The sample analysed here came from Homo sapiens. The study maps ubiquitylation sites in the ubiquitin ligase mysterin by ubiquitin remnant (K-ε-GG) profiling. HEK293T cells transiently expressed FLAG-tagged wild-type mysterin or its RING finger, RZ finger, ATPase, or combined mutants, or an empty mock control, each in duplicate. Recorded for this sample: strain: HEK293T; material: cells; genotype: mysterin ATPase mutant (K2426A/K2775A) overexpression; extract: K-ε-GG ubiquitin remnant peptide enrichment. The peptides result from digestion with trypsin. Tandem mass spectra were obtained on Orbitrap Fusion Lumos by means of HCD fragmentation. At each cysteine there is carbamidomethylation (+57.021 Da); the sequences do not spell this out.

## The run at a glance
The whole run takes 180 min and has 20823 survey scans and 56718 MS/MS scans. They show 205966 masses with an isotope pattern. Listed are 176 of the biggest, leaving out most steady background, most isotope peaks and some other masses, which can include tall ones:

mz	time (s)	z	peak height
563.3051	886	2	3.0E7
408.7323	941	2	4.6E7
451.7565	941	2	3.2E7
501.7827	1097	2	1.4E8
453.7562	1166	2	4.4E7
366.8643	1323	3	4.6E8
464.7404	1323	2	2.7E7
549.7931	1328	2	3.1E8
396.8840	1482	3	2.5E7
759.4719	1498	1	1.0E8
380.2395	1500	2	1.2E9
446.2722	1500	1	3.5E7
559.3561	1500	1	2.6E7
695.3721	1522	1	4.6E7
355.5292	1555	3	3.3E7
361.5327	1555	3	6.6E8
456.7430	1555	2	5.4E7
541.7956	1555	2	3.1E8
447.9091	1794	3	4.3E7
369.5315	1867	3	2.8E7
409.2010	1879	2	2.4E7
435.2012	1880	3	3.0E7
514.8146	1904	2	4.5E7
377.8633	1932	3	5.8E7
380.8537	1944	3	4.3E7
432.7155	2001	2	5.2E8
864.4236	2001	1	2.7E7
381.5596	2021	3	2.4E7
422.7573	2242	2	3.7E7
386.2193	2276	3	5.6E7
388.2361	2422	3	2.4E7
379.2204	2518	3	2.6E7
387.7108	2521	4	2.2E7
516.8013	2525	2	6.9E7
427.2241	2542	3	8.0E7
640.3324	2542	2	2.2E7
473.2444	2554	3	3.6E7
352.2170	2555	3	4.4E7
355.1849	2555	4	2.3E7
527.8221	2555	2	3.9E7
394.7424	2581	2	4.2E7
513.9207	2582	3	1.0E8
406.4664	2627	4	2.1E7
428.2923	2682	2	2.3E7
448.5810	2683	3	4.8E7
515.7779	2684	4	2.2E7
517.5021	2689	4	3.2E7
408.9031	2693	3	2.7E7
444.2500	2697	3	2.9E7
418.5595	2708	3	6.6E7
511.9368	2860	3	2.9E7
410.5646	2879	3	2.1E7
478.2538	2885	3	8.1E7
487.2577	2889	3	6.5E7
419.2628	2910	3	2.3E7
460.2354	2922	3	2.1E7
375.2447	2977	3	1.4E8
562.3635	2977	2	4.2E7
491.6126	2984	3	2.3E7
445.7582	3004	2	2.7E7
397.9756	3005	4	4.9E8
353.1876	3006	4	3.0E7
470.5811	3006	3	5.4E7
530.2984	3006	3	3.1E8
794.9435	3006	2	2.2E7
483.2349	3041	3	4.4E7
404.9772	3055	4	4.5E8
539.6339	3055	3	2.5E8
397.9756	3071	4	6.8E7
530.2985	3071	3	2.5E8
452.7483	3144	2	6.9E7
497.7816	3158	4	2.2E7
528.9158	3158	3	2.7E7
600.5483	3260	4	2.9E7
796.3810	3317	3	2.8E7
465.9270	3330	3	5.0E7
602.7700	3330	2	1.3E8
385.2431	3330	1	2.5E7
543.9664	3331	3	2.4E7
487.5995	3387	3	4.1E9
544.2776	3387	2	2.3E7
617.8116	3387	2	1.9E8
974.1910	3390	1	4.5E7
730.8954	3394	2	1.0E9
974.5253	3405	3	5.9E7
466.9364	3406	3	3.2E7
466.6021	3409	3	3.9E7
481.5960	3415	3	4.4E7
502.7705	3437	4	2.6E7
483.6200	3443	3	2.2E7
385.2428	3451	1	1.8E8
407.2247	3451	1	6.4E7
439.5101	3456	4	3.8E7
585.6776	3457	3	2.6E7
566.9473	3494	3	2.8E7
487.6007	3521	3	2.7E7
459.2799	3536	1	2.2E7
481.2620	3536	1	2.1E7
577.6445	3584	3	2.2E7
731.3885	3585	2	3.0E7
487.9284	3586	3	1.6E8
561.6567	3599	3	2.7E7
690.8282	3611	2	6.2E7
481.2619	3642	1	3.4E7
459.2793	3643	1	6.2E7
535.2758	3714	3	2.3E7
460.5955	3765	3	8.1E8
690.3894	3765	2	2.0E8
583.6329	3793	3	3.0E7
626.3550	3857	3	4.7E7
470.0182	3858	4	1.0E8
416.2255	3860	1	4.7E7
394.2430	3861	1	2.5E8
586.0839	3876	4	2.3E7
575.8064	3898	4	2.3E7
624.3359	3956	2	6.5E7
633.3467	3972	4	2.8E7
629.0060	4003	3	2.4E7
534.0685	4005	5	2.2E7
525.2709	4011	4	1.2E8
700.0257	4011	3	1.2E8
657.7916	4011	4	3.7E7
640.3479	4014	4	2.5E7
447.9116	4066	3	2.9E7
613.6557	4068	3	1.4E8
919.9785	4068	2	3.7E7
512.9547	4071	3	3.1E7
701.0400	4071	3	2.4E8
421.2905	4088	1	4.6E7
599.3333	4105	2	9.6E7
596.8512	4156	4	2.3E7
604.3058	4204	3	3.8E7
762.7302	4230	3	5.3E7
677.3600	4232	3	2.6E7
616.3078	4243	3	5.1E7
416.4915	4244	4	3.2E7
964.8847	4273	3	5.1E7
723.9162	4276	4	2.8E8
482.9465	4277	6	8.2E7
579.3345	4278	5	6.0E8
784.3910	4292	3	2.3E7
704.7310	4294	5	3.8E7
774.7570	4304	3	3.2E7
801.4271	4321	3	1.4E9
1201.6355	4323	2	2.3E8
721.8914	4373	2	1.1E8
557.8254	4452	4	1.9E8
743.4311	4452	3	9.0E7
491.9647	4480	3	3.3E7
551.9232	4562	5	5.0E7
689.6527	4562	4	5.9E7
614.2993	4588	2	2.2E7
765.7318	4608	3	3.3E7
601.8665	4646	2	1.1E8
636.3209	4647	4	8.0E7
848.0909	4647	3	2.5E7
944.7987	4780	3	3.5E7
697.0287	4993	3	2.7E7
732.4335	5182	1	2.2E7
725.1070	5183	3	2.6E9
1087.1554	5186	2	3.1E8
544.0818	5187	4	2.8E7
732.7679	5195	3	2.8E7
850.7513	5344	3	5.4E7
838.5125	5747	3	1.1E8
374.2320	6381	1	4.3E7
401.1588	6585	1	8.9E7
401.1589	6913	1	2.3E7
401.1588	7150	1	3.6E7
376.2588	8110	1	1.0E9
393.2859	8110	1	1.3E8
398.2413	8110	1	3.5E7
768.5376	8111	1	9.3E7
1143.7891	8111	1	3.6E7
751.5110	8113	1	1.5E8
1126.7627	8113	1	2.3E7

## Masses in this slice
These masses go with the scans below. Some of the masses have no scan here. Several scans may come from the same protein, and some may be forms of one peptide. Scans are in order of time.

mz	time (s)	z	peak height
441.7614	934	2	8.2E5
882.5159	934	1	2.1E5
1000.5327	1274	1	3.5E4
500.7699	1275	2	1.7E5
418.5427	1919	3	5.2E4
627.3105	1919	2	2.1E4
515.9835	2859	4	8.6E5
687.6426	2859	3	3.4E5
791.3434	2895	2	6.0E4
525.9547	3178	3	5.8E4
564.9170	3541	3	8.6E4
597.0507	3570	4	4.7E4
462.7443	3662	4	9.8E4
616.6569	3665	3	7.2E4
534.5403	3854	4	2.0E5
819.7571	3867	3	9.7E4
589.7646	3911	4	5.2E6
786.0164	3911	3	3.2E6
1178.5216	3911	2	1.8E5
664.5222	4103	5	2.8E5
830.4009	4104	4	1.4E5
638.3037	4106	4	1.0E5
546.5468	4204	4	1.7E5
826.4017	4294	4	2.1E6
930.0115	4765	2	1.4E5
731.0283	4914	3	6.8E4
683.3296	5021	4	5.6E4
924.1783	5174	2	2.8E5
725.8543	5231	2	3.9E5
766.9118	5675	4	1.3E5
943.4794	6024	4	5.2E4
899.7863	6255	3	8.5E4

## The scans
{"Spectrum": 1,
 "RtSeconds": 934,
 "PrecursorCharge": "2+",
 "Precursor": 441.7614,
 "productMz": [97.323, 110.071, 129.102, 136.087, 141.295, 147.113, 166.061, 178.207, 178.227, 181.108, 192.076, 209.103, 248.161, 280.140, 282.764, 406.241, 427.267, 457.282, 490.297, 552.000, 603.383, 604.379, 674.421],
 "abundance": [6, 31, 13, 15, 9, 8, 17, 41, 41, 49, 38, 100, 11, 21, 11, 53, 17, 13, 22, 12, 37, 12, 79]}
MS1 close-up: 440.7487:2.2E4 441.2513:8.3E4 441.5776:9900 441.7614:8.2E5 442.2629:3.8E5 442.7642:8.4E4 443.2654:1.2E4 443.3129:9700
Explained peaks: 209.103 b2 | 674.421 y5 | 406.241 y6(2+) | 181.108 a2 | 603.383 y4 | 110.071 immonium H | 490.297 y3 | 280.140 b3 | 427.267 internal ALK(gg) | 129.102 y1-H2O | 248.161 y2 | 147.113 y1
Candidate peptides:
1. AHALK(gg)TK, 99%

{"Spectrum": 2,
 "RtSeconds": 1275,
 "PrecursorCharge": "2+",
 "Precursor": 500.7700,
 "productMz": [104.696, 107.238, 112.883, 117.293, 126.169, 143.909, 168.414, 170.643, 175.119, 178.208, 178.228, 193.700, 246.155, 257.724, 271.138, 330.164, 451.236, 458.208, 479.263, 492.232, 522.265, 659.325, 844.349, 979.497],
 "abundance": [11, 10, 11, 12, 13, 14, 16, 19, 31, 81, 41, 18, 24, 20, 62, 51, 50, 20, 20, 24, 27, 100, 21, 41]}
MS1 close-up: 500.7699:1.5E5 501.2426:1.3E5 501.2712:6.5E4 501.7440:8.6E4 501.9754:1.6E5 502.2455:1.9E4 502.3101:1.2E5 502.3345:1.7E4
Explained peaks: 659.325 y5 | 330.164 y5(2+) | 451.236 y6(2+) | 175.119 y1 | 522.265 y4 | 246.155 y2
Candidate peptides:
1. VK(gg)HFEAR, 99%

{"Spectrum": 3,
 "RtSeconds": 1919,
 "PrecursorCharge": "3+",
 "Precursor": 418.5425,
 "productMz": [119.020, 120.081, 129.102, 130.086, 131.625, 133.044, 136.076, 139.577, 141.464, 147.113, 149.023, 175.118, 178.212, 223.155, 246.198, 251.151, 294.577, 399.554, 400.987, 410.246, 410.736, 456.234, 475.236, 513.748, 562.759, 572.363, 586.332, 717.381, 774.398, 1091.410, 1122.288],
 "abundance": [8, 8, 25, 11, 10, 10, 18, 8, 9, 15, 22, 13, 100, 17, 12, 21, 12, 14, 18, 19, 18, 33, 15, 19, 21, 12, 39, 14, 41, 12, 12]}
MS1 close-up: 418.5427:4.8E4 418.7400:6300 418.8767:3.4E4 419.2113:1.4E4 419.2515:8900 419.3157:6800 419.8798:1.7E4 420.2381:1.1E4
Explained peaks: 774.398 y5 | 456.234 y6(2+) | 513.748 y7(2+) | 475.236 y3 | 717.381 y4 | 175.118 y1
Candidate peptides:
1. LNDHGK(gg)NWR, 99%

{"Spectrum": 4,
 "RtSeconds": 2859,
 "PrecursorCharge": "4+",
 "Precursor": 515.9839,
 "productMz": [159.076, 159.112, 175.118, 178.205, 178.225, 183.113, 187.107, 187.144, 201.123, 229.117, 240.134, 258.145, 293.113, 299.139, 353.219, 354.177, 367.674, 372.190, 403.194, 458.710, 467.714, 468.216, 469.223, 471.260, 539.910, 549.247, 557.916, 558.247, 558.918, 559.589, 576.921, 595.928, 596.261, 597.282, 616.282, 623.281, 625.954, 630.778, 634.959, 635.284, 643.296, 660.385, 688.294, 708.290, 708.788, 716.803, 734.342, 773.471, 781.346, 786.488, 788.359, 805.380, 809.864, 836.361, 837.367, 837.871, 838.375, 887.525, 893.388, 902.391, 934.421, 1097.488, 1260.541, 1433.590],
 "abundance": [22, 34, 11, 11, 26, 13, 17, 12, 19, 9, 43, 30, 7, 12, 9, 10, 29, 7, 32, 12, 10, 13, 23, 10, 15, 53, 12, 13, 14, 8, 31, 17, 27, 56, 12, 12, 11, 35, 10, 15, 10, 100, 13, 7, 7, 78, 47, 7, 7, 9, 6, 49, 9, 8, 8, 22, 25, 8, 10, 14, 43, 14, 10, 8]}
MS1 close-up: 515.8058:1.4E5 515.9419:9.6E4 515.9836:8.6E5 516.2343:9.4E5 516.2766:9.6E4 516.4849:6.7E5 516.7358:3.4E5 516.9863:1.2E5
Explained peaks: 716.803 y11(2+) | 597.282 y4 | 549.247 y8(2+) | 805.380 y6 | 734.342 y5 | 934.421 y7 | 240.134 b3-H2O | 630.778 y9(2+) | 159.112 internal SV-CO | 403.194 y6(2+) | 258.145 b3 | 367.674 y5(2+) | 838.375 y12(2+) 13C | 469.223 y3 | 159.076 b2 | 837.871 y12(2+) | 201.123 internal VE-CO | 187.107 internal SV | 1097.488 y8 | 558.918 y12(3+) | 902.391 y13(2+) | 688.294 y10(2+) | 458.710 y7-H2O(2+) | 175.118 y1 | 634.959 y14(3+) | 467.714 y7(2+) | 1260.541 y9 | 354.177 internal EK(gg)-H2O | 893.388 y13-H2O(2+) | 471.260 internal VEK(gg) | 229.117 internal VE | 708.788 y11-NH3(2+) 13C | 372.190 internal EK(gg) | 708.290 y11-NH3(2+) | 293.113 internal YE | 788.359 y6-NH3
Candidate peptides:
1. ASVEK(gg)GDYYEAHQMYR, 99%

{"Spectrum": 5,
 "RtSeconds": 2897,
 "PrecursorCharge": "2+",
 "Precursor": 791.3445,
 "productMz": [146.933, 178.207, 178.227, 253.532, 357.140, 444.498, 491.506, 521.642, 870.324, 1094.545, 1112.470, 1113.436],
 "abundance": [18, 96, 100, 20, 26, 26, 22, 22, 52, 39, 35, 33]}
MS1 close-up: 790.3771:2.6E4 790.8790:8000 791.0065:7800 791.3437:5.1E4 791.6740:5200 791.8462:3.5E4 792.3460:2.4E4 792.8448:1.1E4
Explained peaks: 870.324 y7 | 1112.470 y8 | 357.140 b3
Candidate peptides:
1. (ac)-AENLK(gg)GCSVCCK, 90%

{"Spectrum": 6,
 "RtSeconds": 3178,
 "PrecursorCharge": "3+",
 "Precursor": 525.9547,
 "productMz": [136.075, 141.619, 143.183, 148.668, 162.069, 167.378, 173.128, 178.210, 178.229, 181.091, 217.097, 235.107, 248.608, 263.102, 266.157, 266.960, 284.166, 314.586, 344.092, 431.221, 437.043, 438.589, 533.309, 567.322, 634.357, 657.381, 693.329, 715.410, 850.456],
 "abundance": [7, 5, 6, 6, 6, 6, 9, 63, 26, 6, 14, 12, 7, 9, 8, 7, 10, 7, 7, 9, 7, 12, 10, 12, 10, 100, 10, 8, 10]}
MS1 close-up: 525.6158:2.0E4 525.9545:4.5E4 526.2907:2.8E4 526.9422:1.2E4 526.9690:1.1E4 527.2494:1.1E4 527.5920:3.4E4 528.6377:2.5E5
Explained peaks: 657.381 y11(2+) | 567.322 internal PVRVD | 438.589 y11(3+) | 235.107 a2 | 634.357 y5 | 533.309 y4 | 263.102 b2
Candidate peptides:
1. FDPVRVDITSK(gg)GK, 75%
2. FDPVRVDITSKGK(gg), 15%
Positional isomers that this scan does not fully resolve.

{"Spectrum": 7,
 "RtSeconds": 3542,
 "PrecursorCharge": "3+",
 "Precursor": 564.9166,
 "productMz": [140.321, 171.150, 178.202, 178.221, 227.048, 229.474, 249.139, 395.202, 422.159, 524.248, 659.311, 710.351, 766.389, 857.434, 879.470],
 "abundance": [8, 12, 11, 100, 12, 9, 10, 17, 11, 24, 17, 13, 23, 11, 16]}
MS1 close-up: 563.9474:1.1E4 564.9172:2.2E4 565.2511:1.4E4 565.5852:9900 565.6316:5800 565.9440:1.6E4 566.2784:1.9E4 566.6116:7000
Explained peaks: 524.248 y4 | 766.389 y5 | 395.202 y3 | 879.470 y6 | 422.159 internal YEE
Candidate peptides:
1. TCYEEMLK(gg)EGYR, 90%

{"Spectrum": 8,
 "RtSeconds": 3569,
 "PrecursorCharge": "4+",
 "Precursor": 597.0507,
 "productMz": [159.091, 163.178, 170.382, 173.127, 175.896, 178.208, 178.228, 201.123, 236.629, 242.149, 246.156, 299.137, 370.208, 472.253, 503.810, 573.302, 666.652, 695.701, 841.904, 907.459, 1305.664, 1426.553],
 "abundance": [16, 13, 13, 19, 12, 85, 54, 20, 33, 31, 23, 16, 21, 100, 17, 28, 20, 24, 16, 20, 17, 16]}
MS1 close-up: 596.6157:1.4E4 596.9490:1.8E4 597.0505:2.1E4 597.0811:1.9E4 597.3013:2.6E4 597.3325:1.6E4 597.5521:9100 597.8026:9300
Explained peaks: 472.253 y4 | 236.629 y4(2+) | 242.149 b2 | 573.302 y5 | 246.156 y2 | 370.208 b3 | 201.123 internal SL | 173.127 internal SL-CO | 841.904 b13-NH3(2+) | 159.091 immonium W
Candidate peptides:
1. IQQIEK(gg)DRGEWDSLTPEAR, 90%

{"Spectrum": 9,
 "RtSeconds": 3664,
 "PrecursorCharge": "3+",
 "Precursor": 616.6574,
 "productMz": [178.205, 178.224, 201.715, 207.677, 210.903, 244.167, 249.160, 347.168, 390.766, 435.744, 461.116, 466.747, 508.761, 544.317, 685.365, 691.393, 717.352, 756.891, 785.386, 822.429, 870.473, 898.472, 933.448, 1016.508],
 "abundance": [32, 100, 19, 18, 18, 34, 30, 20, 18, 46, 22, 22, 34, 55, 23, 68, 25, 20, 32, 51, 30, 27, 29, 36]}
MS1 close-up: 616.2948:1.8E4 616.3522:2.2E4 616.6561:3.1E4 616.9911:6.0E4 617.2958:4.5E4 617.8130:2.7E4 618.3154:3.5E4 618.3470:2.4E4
Explained peaks: 691.393 y6 | 544.317 y5 | 822.429 y7 | 785.386 b6 | 870.473 a7 | 933.448 y8-NH3 | 898.472 b7
Candidate peptides:
1. REK(gg)EAGLQMFGQLAR, 90%

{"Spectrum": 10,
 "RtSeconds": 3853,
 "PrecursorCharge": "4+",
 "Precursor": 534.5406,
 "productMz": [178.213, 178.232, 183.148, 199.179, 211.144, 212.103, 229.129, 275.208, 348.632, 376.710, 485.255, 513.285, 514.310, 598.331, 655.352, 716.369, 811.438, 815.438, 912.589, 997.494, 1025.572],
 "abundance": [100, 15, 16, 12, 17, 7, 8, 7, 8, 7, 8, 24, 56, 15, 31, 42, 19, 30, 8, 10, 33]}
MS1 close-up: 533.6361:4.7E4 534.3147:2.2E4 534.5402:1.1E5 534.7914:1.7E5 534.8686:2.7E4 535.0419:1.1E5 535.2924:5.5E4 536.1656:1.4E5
Explained peaks: no assignments
Candidate peptides: no reliable match

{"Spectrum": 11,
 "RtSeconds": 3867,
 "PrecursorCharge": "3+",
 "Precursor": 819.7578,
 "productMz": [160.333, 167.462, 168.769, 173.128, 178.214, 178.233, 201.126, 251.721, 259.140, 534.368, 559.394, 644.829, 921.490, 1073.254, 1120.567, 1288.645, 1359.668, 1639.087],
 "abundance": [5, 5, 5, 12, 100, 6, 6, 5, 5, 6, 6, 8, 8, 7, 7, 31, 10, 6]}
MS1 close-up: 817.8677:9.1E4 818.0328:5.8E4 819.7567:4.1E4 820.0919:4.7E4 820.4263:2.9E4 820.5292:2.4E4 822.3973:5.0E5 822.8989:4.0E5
Explained peaks: 1288.645 y11 | 173.128 a2 | 1359.668 y12 | 644.829 y11(2+) | 1120.567 y21-NH3(2+) | 201.126 b2 | 259.140 y2-NH3
Candidate peptides:
1. TVQSNSPISALAPTGK(gg)EEGLSTR, 60%

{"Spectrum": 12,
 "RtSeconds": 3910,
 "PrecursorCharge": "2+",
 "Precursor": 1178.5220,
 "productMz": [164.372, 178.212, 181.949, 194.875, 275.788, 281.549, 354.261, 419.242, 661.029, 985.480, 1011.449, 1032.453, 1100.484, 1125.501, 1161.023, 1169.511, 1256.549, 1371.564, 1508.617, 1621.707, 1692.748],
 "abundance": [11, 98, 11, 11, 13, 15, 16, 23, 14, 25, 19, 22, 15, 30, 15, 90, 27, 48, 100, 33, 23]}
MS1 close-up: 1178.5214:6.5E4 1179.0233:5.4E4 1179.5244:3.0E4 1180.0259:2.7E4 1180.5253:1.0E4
Explained peaks: 1508.617 y12 | 1169.511 precursor-H2O(2+) | 1371.564 y11 | 1621.707 y13 | 1125.501 y9 | 1256.549 y10 | 985.480 b7 | 1692.748 y14 | 419.242 y3 | 1032.453 y16(2+) | 1011.449 y8 | 1100.484 b8
Candidate peptides:
1. EYK(gg)EAIHDMNFSNEDMIR, 99%

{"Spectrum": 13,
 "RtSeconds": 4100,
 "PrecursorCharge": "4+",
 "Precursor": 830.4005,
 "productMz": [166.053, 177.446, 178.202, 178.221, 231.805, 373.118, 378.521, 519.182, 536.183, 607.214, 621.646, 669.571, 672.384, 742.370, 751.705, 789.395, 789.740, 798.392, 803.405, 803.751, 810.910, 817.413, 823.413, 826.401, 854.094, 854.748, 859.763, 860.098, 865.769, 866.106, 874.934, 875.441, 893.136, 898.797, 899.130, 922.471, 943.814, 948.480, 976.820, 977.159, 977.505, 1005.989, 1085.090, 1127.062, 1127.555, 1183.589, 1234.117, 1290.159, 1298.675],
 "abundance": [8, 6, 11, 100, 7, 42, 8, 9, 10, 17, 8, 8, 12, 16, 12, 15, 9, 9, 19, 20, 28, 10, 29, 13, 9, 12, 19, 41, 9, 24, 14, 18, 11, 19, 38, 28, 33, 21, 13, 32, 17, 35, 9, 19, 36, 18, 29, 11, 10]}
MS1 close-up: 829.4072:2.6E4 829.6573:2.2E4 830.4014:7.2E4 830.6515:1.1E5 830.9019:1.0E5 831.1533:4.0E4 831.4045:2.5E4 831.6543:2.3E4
Explained peaks: 373.118 b3-H2O | 899.130 y22(3+) 13C | 1127.555 y18(2+) 13C | 1005.989 y17(2+) | 977.159 y24(3+) 13C | 1234.117 y20(2+) | 810.910 y14(2+) | 922.471 y23(3+) | 866.106 y21(3+) 13C | 948.480 y16(2+) | 898.797 y22(3+) | 1127.062 y18(2+) | 875.441 y15(2+) 13C | 1183.589 y19(2+) | 607.214 b5-H2O | 789.395 y19(3+) | 874.934 y15(2+) | 976.820 y24(3+) | 672.384 y6 | 751.705 y18(3+) | 536.183 b4-H2O | 865.769 y21(3+)
Candidate peptides:
1. ENM(ox)YAVQTLK(gg)DFQYVDRDGKDQGVNVR, 90%

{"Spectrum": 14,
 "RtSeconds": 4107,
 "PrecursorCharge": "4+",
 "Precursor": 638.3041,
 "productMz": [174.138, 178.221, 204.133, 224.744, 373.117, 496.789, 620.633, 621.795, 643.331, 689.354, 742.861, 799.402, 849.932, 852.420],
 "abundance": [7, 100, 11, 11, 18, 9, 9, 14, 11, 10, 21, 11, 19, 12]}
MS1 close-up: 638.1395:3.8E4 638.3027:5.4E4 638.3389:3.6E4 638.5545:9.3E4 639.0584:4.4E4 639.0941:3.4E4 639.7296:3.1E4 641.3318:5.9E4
Relative to scan 13, the neutral mass is about 768.39 Da lighter. Moved by the same mass, divided by the ion's charge: that scan's y17(2+) to 621.795 (y10(2+) here), y18(2+) to 742.861 (y11(2+) here), y19(2+) to 799.402 (y12(2+) here), y20(2+) to 849.932 (y13(2+) here).
Explained peaks: 742.861 y11(2+) | 849.932 y13(2+) | 373.117 b3-H2O | 621.795 y10(2+) | 852.420 y7 | 204.133 y2 | 799.402 y12(2+) | 689.354 y6
Candidate peptides:
1. ENM(ox)YAVQTLK(gg)DFQYVDRDGK, 90%

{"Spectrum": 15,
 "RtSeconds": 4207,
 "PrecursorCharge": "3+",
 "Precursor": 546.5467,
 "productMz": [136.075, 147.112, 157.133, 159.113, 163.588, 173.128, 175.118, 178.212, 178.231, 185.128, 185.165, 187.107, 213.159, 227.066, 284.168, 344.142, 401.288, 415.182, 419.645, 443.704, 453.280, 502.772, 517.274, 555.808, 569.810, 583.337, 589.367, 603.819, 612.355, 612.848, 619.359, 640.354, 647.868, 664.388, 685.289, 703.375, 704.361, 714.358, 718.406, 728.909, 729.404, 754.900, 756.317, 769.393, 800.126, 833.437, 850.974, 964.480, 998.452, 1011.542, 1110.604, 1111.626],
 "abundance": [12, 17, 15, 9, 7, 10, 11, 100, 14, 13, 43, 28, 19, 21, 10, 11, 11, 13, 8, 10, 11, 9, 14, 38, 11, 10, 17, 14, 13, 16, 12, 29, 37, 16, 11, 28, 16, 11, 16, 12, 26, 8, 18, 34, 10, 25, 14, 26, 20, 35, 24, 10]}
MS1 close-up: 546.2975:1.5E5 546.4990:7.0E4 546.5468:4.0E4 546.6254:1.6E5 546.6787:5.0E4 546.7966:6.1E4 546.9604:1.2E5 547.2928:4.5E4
Explained peaks: no assignments
Candidate peptides: unknown

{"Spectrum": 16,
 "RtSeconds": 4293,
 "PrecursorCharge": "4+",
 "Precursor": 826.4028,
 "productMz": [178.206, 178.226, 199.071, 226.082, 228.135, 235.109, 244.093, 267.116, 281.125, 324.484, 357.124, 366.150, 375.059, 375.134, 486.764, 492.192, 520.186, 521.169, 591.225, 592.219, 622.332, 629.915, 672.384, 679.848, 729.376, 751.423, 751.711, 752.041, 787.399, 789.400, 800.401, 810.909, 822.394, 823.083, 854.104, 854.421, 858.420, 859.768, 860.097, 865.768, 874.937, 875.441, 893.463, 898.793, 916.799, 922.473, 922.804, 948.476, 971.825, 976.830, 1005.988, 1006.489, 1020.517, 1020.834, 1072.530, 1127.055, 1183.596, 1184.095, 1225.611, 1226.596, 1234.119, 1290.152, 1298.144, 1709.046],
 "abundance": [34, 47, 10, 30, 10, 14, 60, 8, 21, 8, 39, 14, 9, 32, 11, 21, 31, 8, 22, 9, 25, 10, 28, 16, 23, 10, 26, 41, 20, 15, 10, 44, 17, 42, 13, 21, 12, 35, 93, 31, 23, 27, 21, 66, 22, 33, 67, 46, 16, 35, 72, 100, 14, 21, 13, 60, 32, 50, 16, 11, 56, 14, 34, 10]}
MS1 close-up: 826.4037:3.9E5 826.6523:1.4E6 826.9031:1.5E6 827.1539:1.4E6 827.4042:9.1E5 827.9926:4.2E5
Relative to scan 13, this peptide measures about 15.99 Da lighter. The peaks in common include scan 13's y18(3+), y19(2+), y19(3+), y20(2+), y21(3+), y22(3+), y23(3+) and y24(3+).
Explained peaks: 1006.489 y17(2+) 13C | 1005.988 y17(2+) | 922.804 y23(3+) 13C | 898.793 y22(3+) | 244.093 b2 | 1127.055 y18(2+) | 1234.119 y20(2+) | 1184.095 y19(2+) 13C | 948.476 y16(2+) | 810.909 y14(2+) | 823.083 y20(3+) | 752.041 y18(3+) 13C | 357.124 b3-H2O | 976.830 y24(3+) | 1298.144 y21(2+) | 922.473 y23(3+) | 1183.596 y19(2+) | 375.134 b3 | 865.768 y21(3+) | 520.186 b4-H2O | 226.082 b2-H2O | 672.384 y6 | 875.441 y15(2+) 13C | 751.711 y18(3+) | 622.332 y11(2+) | 874.937 y15(2+) | 729.376 y13(2+) | 591.225 b5-H2O | 787.399 y7 | 679.848 y12(2+) | 1225.611 y20-NH3(2+) | 789.400 y19(3+) | 366.150 internal MYA | 235.109 internal YA | 1020.517 y25(3+) | 486.764 y9(2+) | 228.135 internal VQ | 521.169 b4-NH3
Candidate peptides:
1. ENMYAVQTLK(gg)DFQYVDRDGKDQGVNVR, 99%

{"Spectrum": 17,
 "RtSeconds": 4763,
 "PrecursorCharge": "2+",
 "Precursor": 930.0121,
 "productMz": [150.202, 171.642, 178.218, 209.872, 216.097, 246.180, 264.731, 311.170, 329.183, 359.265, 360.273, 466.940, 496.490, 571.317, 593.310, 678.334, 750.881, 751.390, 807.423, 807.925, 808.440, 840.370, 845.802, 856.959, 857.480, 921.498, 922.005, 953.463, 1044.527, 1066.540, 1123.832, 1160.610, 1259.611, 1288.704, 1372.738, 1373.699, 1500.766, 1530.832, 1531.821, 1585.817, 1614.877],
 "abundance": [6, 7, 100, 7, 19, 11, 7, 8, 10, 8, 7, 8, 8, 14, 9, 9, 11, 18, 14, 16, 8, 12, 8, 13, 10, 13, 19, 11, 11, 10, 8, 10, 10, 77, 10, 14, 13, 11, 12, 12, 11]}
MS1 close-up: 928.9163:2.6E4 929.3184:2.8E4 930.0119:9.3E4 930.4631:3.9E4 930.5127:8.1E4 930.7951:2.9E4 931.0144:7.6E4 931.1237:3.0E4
Explained peaks: 1288.704 y12 | 922.005 precursor-NH3(2+) 13C | 571.317 b4 | 921.498 precursor-NH3(2+) | 1530.832 y13 | 329.183 b3 | 1160.610 y11 | 1372.738 b12 | 311.170 b3-H2O
Candidate peptides:
1. AEKK(gg)KLAALMSSPQSR, 60%

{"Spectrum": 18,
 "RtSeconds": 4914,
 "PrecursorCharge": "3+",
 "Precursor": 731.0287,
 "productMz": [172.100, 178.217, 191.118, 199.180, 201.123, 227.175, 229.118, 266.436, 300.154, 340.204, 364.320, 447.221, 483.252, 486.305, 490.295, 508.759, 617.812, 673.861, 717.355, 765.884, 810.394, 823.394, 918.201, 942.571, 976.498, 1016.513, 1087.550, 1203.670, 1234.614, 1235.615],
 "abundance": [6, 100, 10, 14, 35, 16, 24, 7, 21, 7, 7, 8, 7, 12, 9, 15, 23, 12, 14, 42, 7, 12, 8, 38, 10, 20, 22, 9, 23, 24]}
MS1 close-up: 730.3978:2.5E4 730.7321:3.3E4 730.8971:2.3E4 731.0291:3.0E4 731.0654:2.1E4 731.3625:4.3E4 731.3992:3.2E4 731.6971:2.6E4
Explained peaks: 765.884 y12(2+) | 942.571 y7 | 201.123 a2 | 229.118 b2 | 300.154 b3 | 717.355 y11(2+) | 823.394 y13(2+) | 490.295 y4 | 447.221 b4
Candidate peptides:
1. DLAFVDPDDCTPLK(gg)TITR, 99%

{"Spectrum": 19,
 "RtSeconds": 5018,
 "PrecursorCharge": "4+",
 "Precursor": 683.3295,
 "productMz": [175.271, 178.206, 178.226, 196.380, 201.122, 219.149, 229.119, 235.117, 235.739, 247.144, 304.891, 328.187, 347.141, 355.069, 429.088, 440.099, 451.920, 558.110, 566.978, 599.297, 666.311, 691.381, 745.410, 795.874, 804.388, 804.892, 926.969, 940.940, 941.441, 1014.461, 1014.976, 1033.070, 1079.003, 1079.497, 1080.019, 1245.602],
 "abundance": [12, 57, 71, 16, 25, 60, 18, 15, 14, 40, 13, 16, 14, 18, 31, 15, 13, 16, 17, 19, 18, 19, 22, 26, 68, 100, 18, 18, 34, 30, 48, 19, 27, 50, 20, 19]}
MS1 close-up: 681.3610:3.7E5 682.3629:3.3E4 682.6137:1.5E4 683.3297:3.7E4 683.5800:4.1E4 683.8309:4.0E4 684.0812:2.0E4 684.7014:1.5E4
Explained peaks: 804.892 y11(2+) 13C | 804.388 y11(2+) | 219.149 a2 | 1079.497 y16(2+) 13C | 247.144 b2 | 941.441 y14(2+) 13C | 1014.461 y15(2+) | 1079.003 y16(2+) | 795.874 y11-NH3(2+) | 1245.602 y8 | 599.297 y4 | 940.940 y14(2+) | 328.187 internal VDI
Candidate peptides:
1. VFVDIEFTGDPHQFEQK(gg)FNYR, 90%

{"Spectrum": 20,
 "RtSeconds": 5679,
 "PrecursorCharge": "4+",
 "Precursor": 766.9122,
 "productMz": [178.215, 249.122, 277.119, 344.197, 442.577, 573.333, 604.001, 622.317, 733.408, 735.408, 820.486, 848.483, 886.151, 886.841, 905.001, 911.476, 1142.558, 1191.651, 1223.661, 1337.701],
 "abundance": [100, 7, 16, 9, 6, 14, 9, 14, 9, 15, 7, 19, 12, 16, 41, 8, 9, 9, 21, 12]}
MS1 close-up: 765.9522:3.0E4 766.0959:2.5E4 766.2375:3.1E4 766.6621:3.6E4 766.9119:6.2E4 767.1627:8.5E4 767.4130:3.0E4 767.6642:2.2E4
Explained peaks: 905.001 y15(2+) | 277.119 b2 | 622.317 internal PPGLQE | 573.333 y4 | 1337.701 y11 | 886.151 y23(3+) | 733.408 y12(2+) | 344.197 internal PFV | 1142.558 b10 | 249.122 a2
Candidate peptides:
1. EFMPPGLQELIPFVKPAPIEQEPSK(gg)K isolated at M+1, 85%

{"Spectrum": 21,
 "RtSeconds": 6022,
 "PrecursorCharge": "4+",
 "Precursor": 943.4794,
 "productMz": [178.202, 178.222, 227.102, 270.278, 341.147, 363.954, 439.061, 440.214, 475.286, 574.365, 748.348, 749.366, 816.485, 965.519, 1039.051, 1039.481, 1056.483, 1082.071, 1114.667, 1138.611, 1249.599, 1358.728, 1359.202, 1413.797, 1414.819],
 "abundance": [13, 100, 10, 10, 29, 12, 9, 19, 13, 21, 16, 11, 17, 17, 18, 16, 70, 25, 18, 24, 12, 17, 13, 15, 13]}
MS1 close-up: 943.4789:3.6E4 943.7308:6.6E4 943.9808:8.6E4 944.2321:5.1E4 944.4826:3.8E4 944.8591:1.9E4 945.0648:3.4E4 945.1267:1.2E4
Explained peaks: 1056.483 b10 | 341.147 internal PEN | 1082.071 y19(2+) | 1138.611 y20(2+) | 574.365 y5 | 440.214 internal VPEN | 1114.667 y9 | 816.485 y6 | 748.348 b14(2+) | 1413.797 y12 | 475.286 y4 | 227.102 internal EP
Candidate peptides:
1. KEPVGDDESVPENVLSFDDLTADALANLK(gg)VSQIK, 60%

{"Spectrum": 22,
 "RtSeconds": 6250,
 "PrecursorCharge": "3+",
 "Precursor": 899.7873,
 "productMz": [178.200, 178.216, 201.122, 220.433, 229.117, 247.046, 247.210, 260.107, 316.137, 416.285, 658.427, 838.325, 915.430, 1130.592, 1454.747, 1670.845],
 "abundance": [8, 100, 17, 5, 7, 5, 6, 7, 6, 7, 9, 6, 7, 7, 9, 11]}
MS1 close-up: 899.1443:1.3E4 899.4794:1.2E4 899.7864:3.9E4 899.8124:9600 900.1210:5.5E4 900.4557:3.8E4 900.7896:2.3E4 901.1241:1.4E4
Explained peaks: 201.122 a2 | 658.427 y5 | 1454.747 y11 | 416.285 y4 | 915.430 b8 | 229.117 b2
Candidate peptides:
1. EVMQEVAQLSQFDEELYK(gg)VIGK, 60%

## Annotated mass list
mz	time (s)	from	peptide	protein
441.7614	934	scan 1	AHALK(gg)TK	EPN1
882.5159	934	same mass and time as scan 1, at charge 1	AHALK(gg)TK	EPN1
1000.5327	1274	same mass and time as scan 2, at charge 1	VK(gg)HFEAR	DHCR24
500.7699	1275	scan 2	VK(gg)HFEAR	DHCR24
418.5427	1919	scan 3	LNDHGK(gg)NWR	EPN1 (or a close relative)
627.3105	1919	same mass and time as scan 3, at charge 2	LNDHGK(gg)NWR	EPN1 (or a close relative)
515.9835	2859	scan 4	ASVEK(gg)GDYYEAHQMYR	GET4
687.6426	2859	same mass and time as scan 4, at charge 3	ASVEK(gg)GDYYEAHQMYR	GET4
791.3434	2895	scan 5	(ac)-AENLK(gg)GCSVCCK	SUV39H1
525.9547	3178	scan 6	FDPVRVDITSK(gg)GK (site uncertain)	EMC7
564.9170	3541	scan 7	TCYEEMLK(gg)EGYR	RCHY1
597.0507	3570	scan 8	IQQIEK(gg)DRGEWDSLTPEAR	UBE4A
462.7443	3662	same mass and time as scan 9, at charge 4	REK(gg)EAGLQMFGQLAR	UBE4A
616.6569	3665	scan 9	REK(gg)EAGLQMFGQLAR	UBE4A
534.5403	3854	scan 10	not assigned	-
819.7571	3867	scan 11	TVQSNSPISALAPTGK(gg)EEGLSTR (uncertain)	VAPB, if the peptide is right
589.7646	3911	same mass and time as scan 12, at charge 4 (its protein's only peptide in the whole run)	EYK(gg)EAIHDMNFSNEDMIR	TCEAL4 (rests on one peptide)
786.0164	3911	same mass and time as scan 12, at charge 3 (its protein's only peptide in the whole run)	EYK(gg)EAIHDMNFSNEDMIR	TCEAL4 (rests on one peptide)
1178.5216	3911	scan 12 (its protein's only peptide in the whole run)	EYK(gg)EAIHDMNFSNEDMIR	TCEAL4 (rests on one peptide)
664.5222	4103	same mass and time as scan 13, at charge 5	ENM(ox)YAVQTLK(gg)DFQYVDRDGKDQGVNVR	EPN1
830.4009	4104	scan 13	ENM(ox)YAVQTLK(gg)DFQYVDRDGKDQGVNVR	EPN1
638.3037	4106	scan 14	ENM(ox)YAVQTLK(gg)DFQYVDRDGK	EPN1
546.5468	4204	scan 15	not assigned	-
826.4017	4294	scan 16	ENMYAVQTLK(gg)DFQYVDRDGKDQGVNVR	EPN1
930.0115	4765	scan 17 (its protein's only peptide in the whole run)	AEKK(gg)KLAALMSSPQSR (uncertain)	USPL1, if the peptide is right (rests on one peptide)
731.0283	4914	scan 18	DLAFVDPDDCTPLK(gg)TITR	CNNM4
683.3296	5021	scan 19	VFVDIEFTGDPHQFEQK(gg)FNYR	UBE4A
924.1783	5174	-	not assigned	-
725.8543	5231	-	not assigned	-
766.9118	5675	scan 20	EFMPPGLQELIPFVKPAPIEQEPSK(gg)K isolated at M+1	SARS1
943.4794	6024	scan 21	KEPVGDDESVPENVLSFDDLTADALANLK(gg)VSQIK (uncertain)	SARS1, if the peptide is right
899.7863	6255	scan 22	EVMQEVAQLSQFDEELYK(gg)VIGK (uncertain)	SARS1, if the peptide is right

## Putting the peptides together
- Scans 1, 3, 13, 14 and 16: 4 peptides of Epsin-1 (EPN1, Q9Y6I3). These scans cover residues 64-72, 98-124 and 145-151 of its 576 residues. 1 of the peptides could also come from a close relative.
- Scans 8, 9 and 19: 3 peptides of Ubiquitin conjugation factor E4 A (UBE4A, Q14139). These scans cover residues 725-745 and 811-844 of its 1066 residues.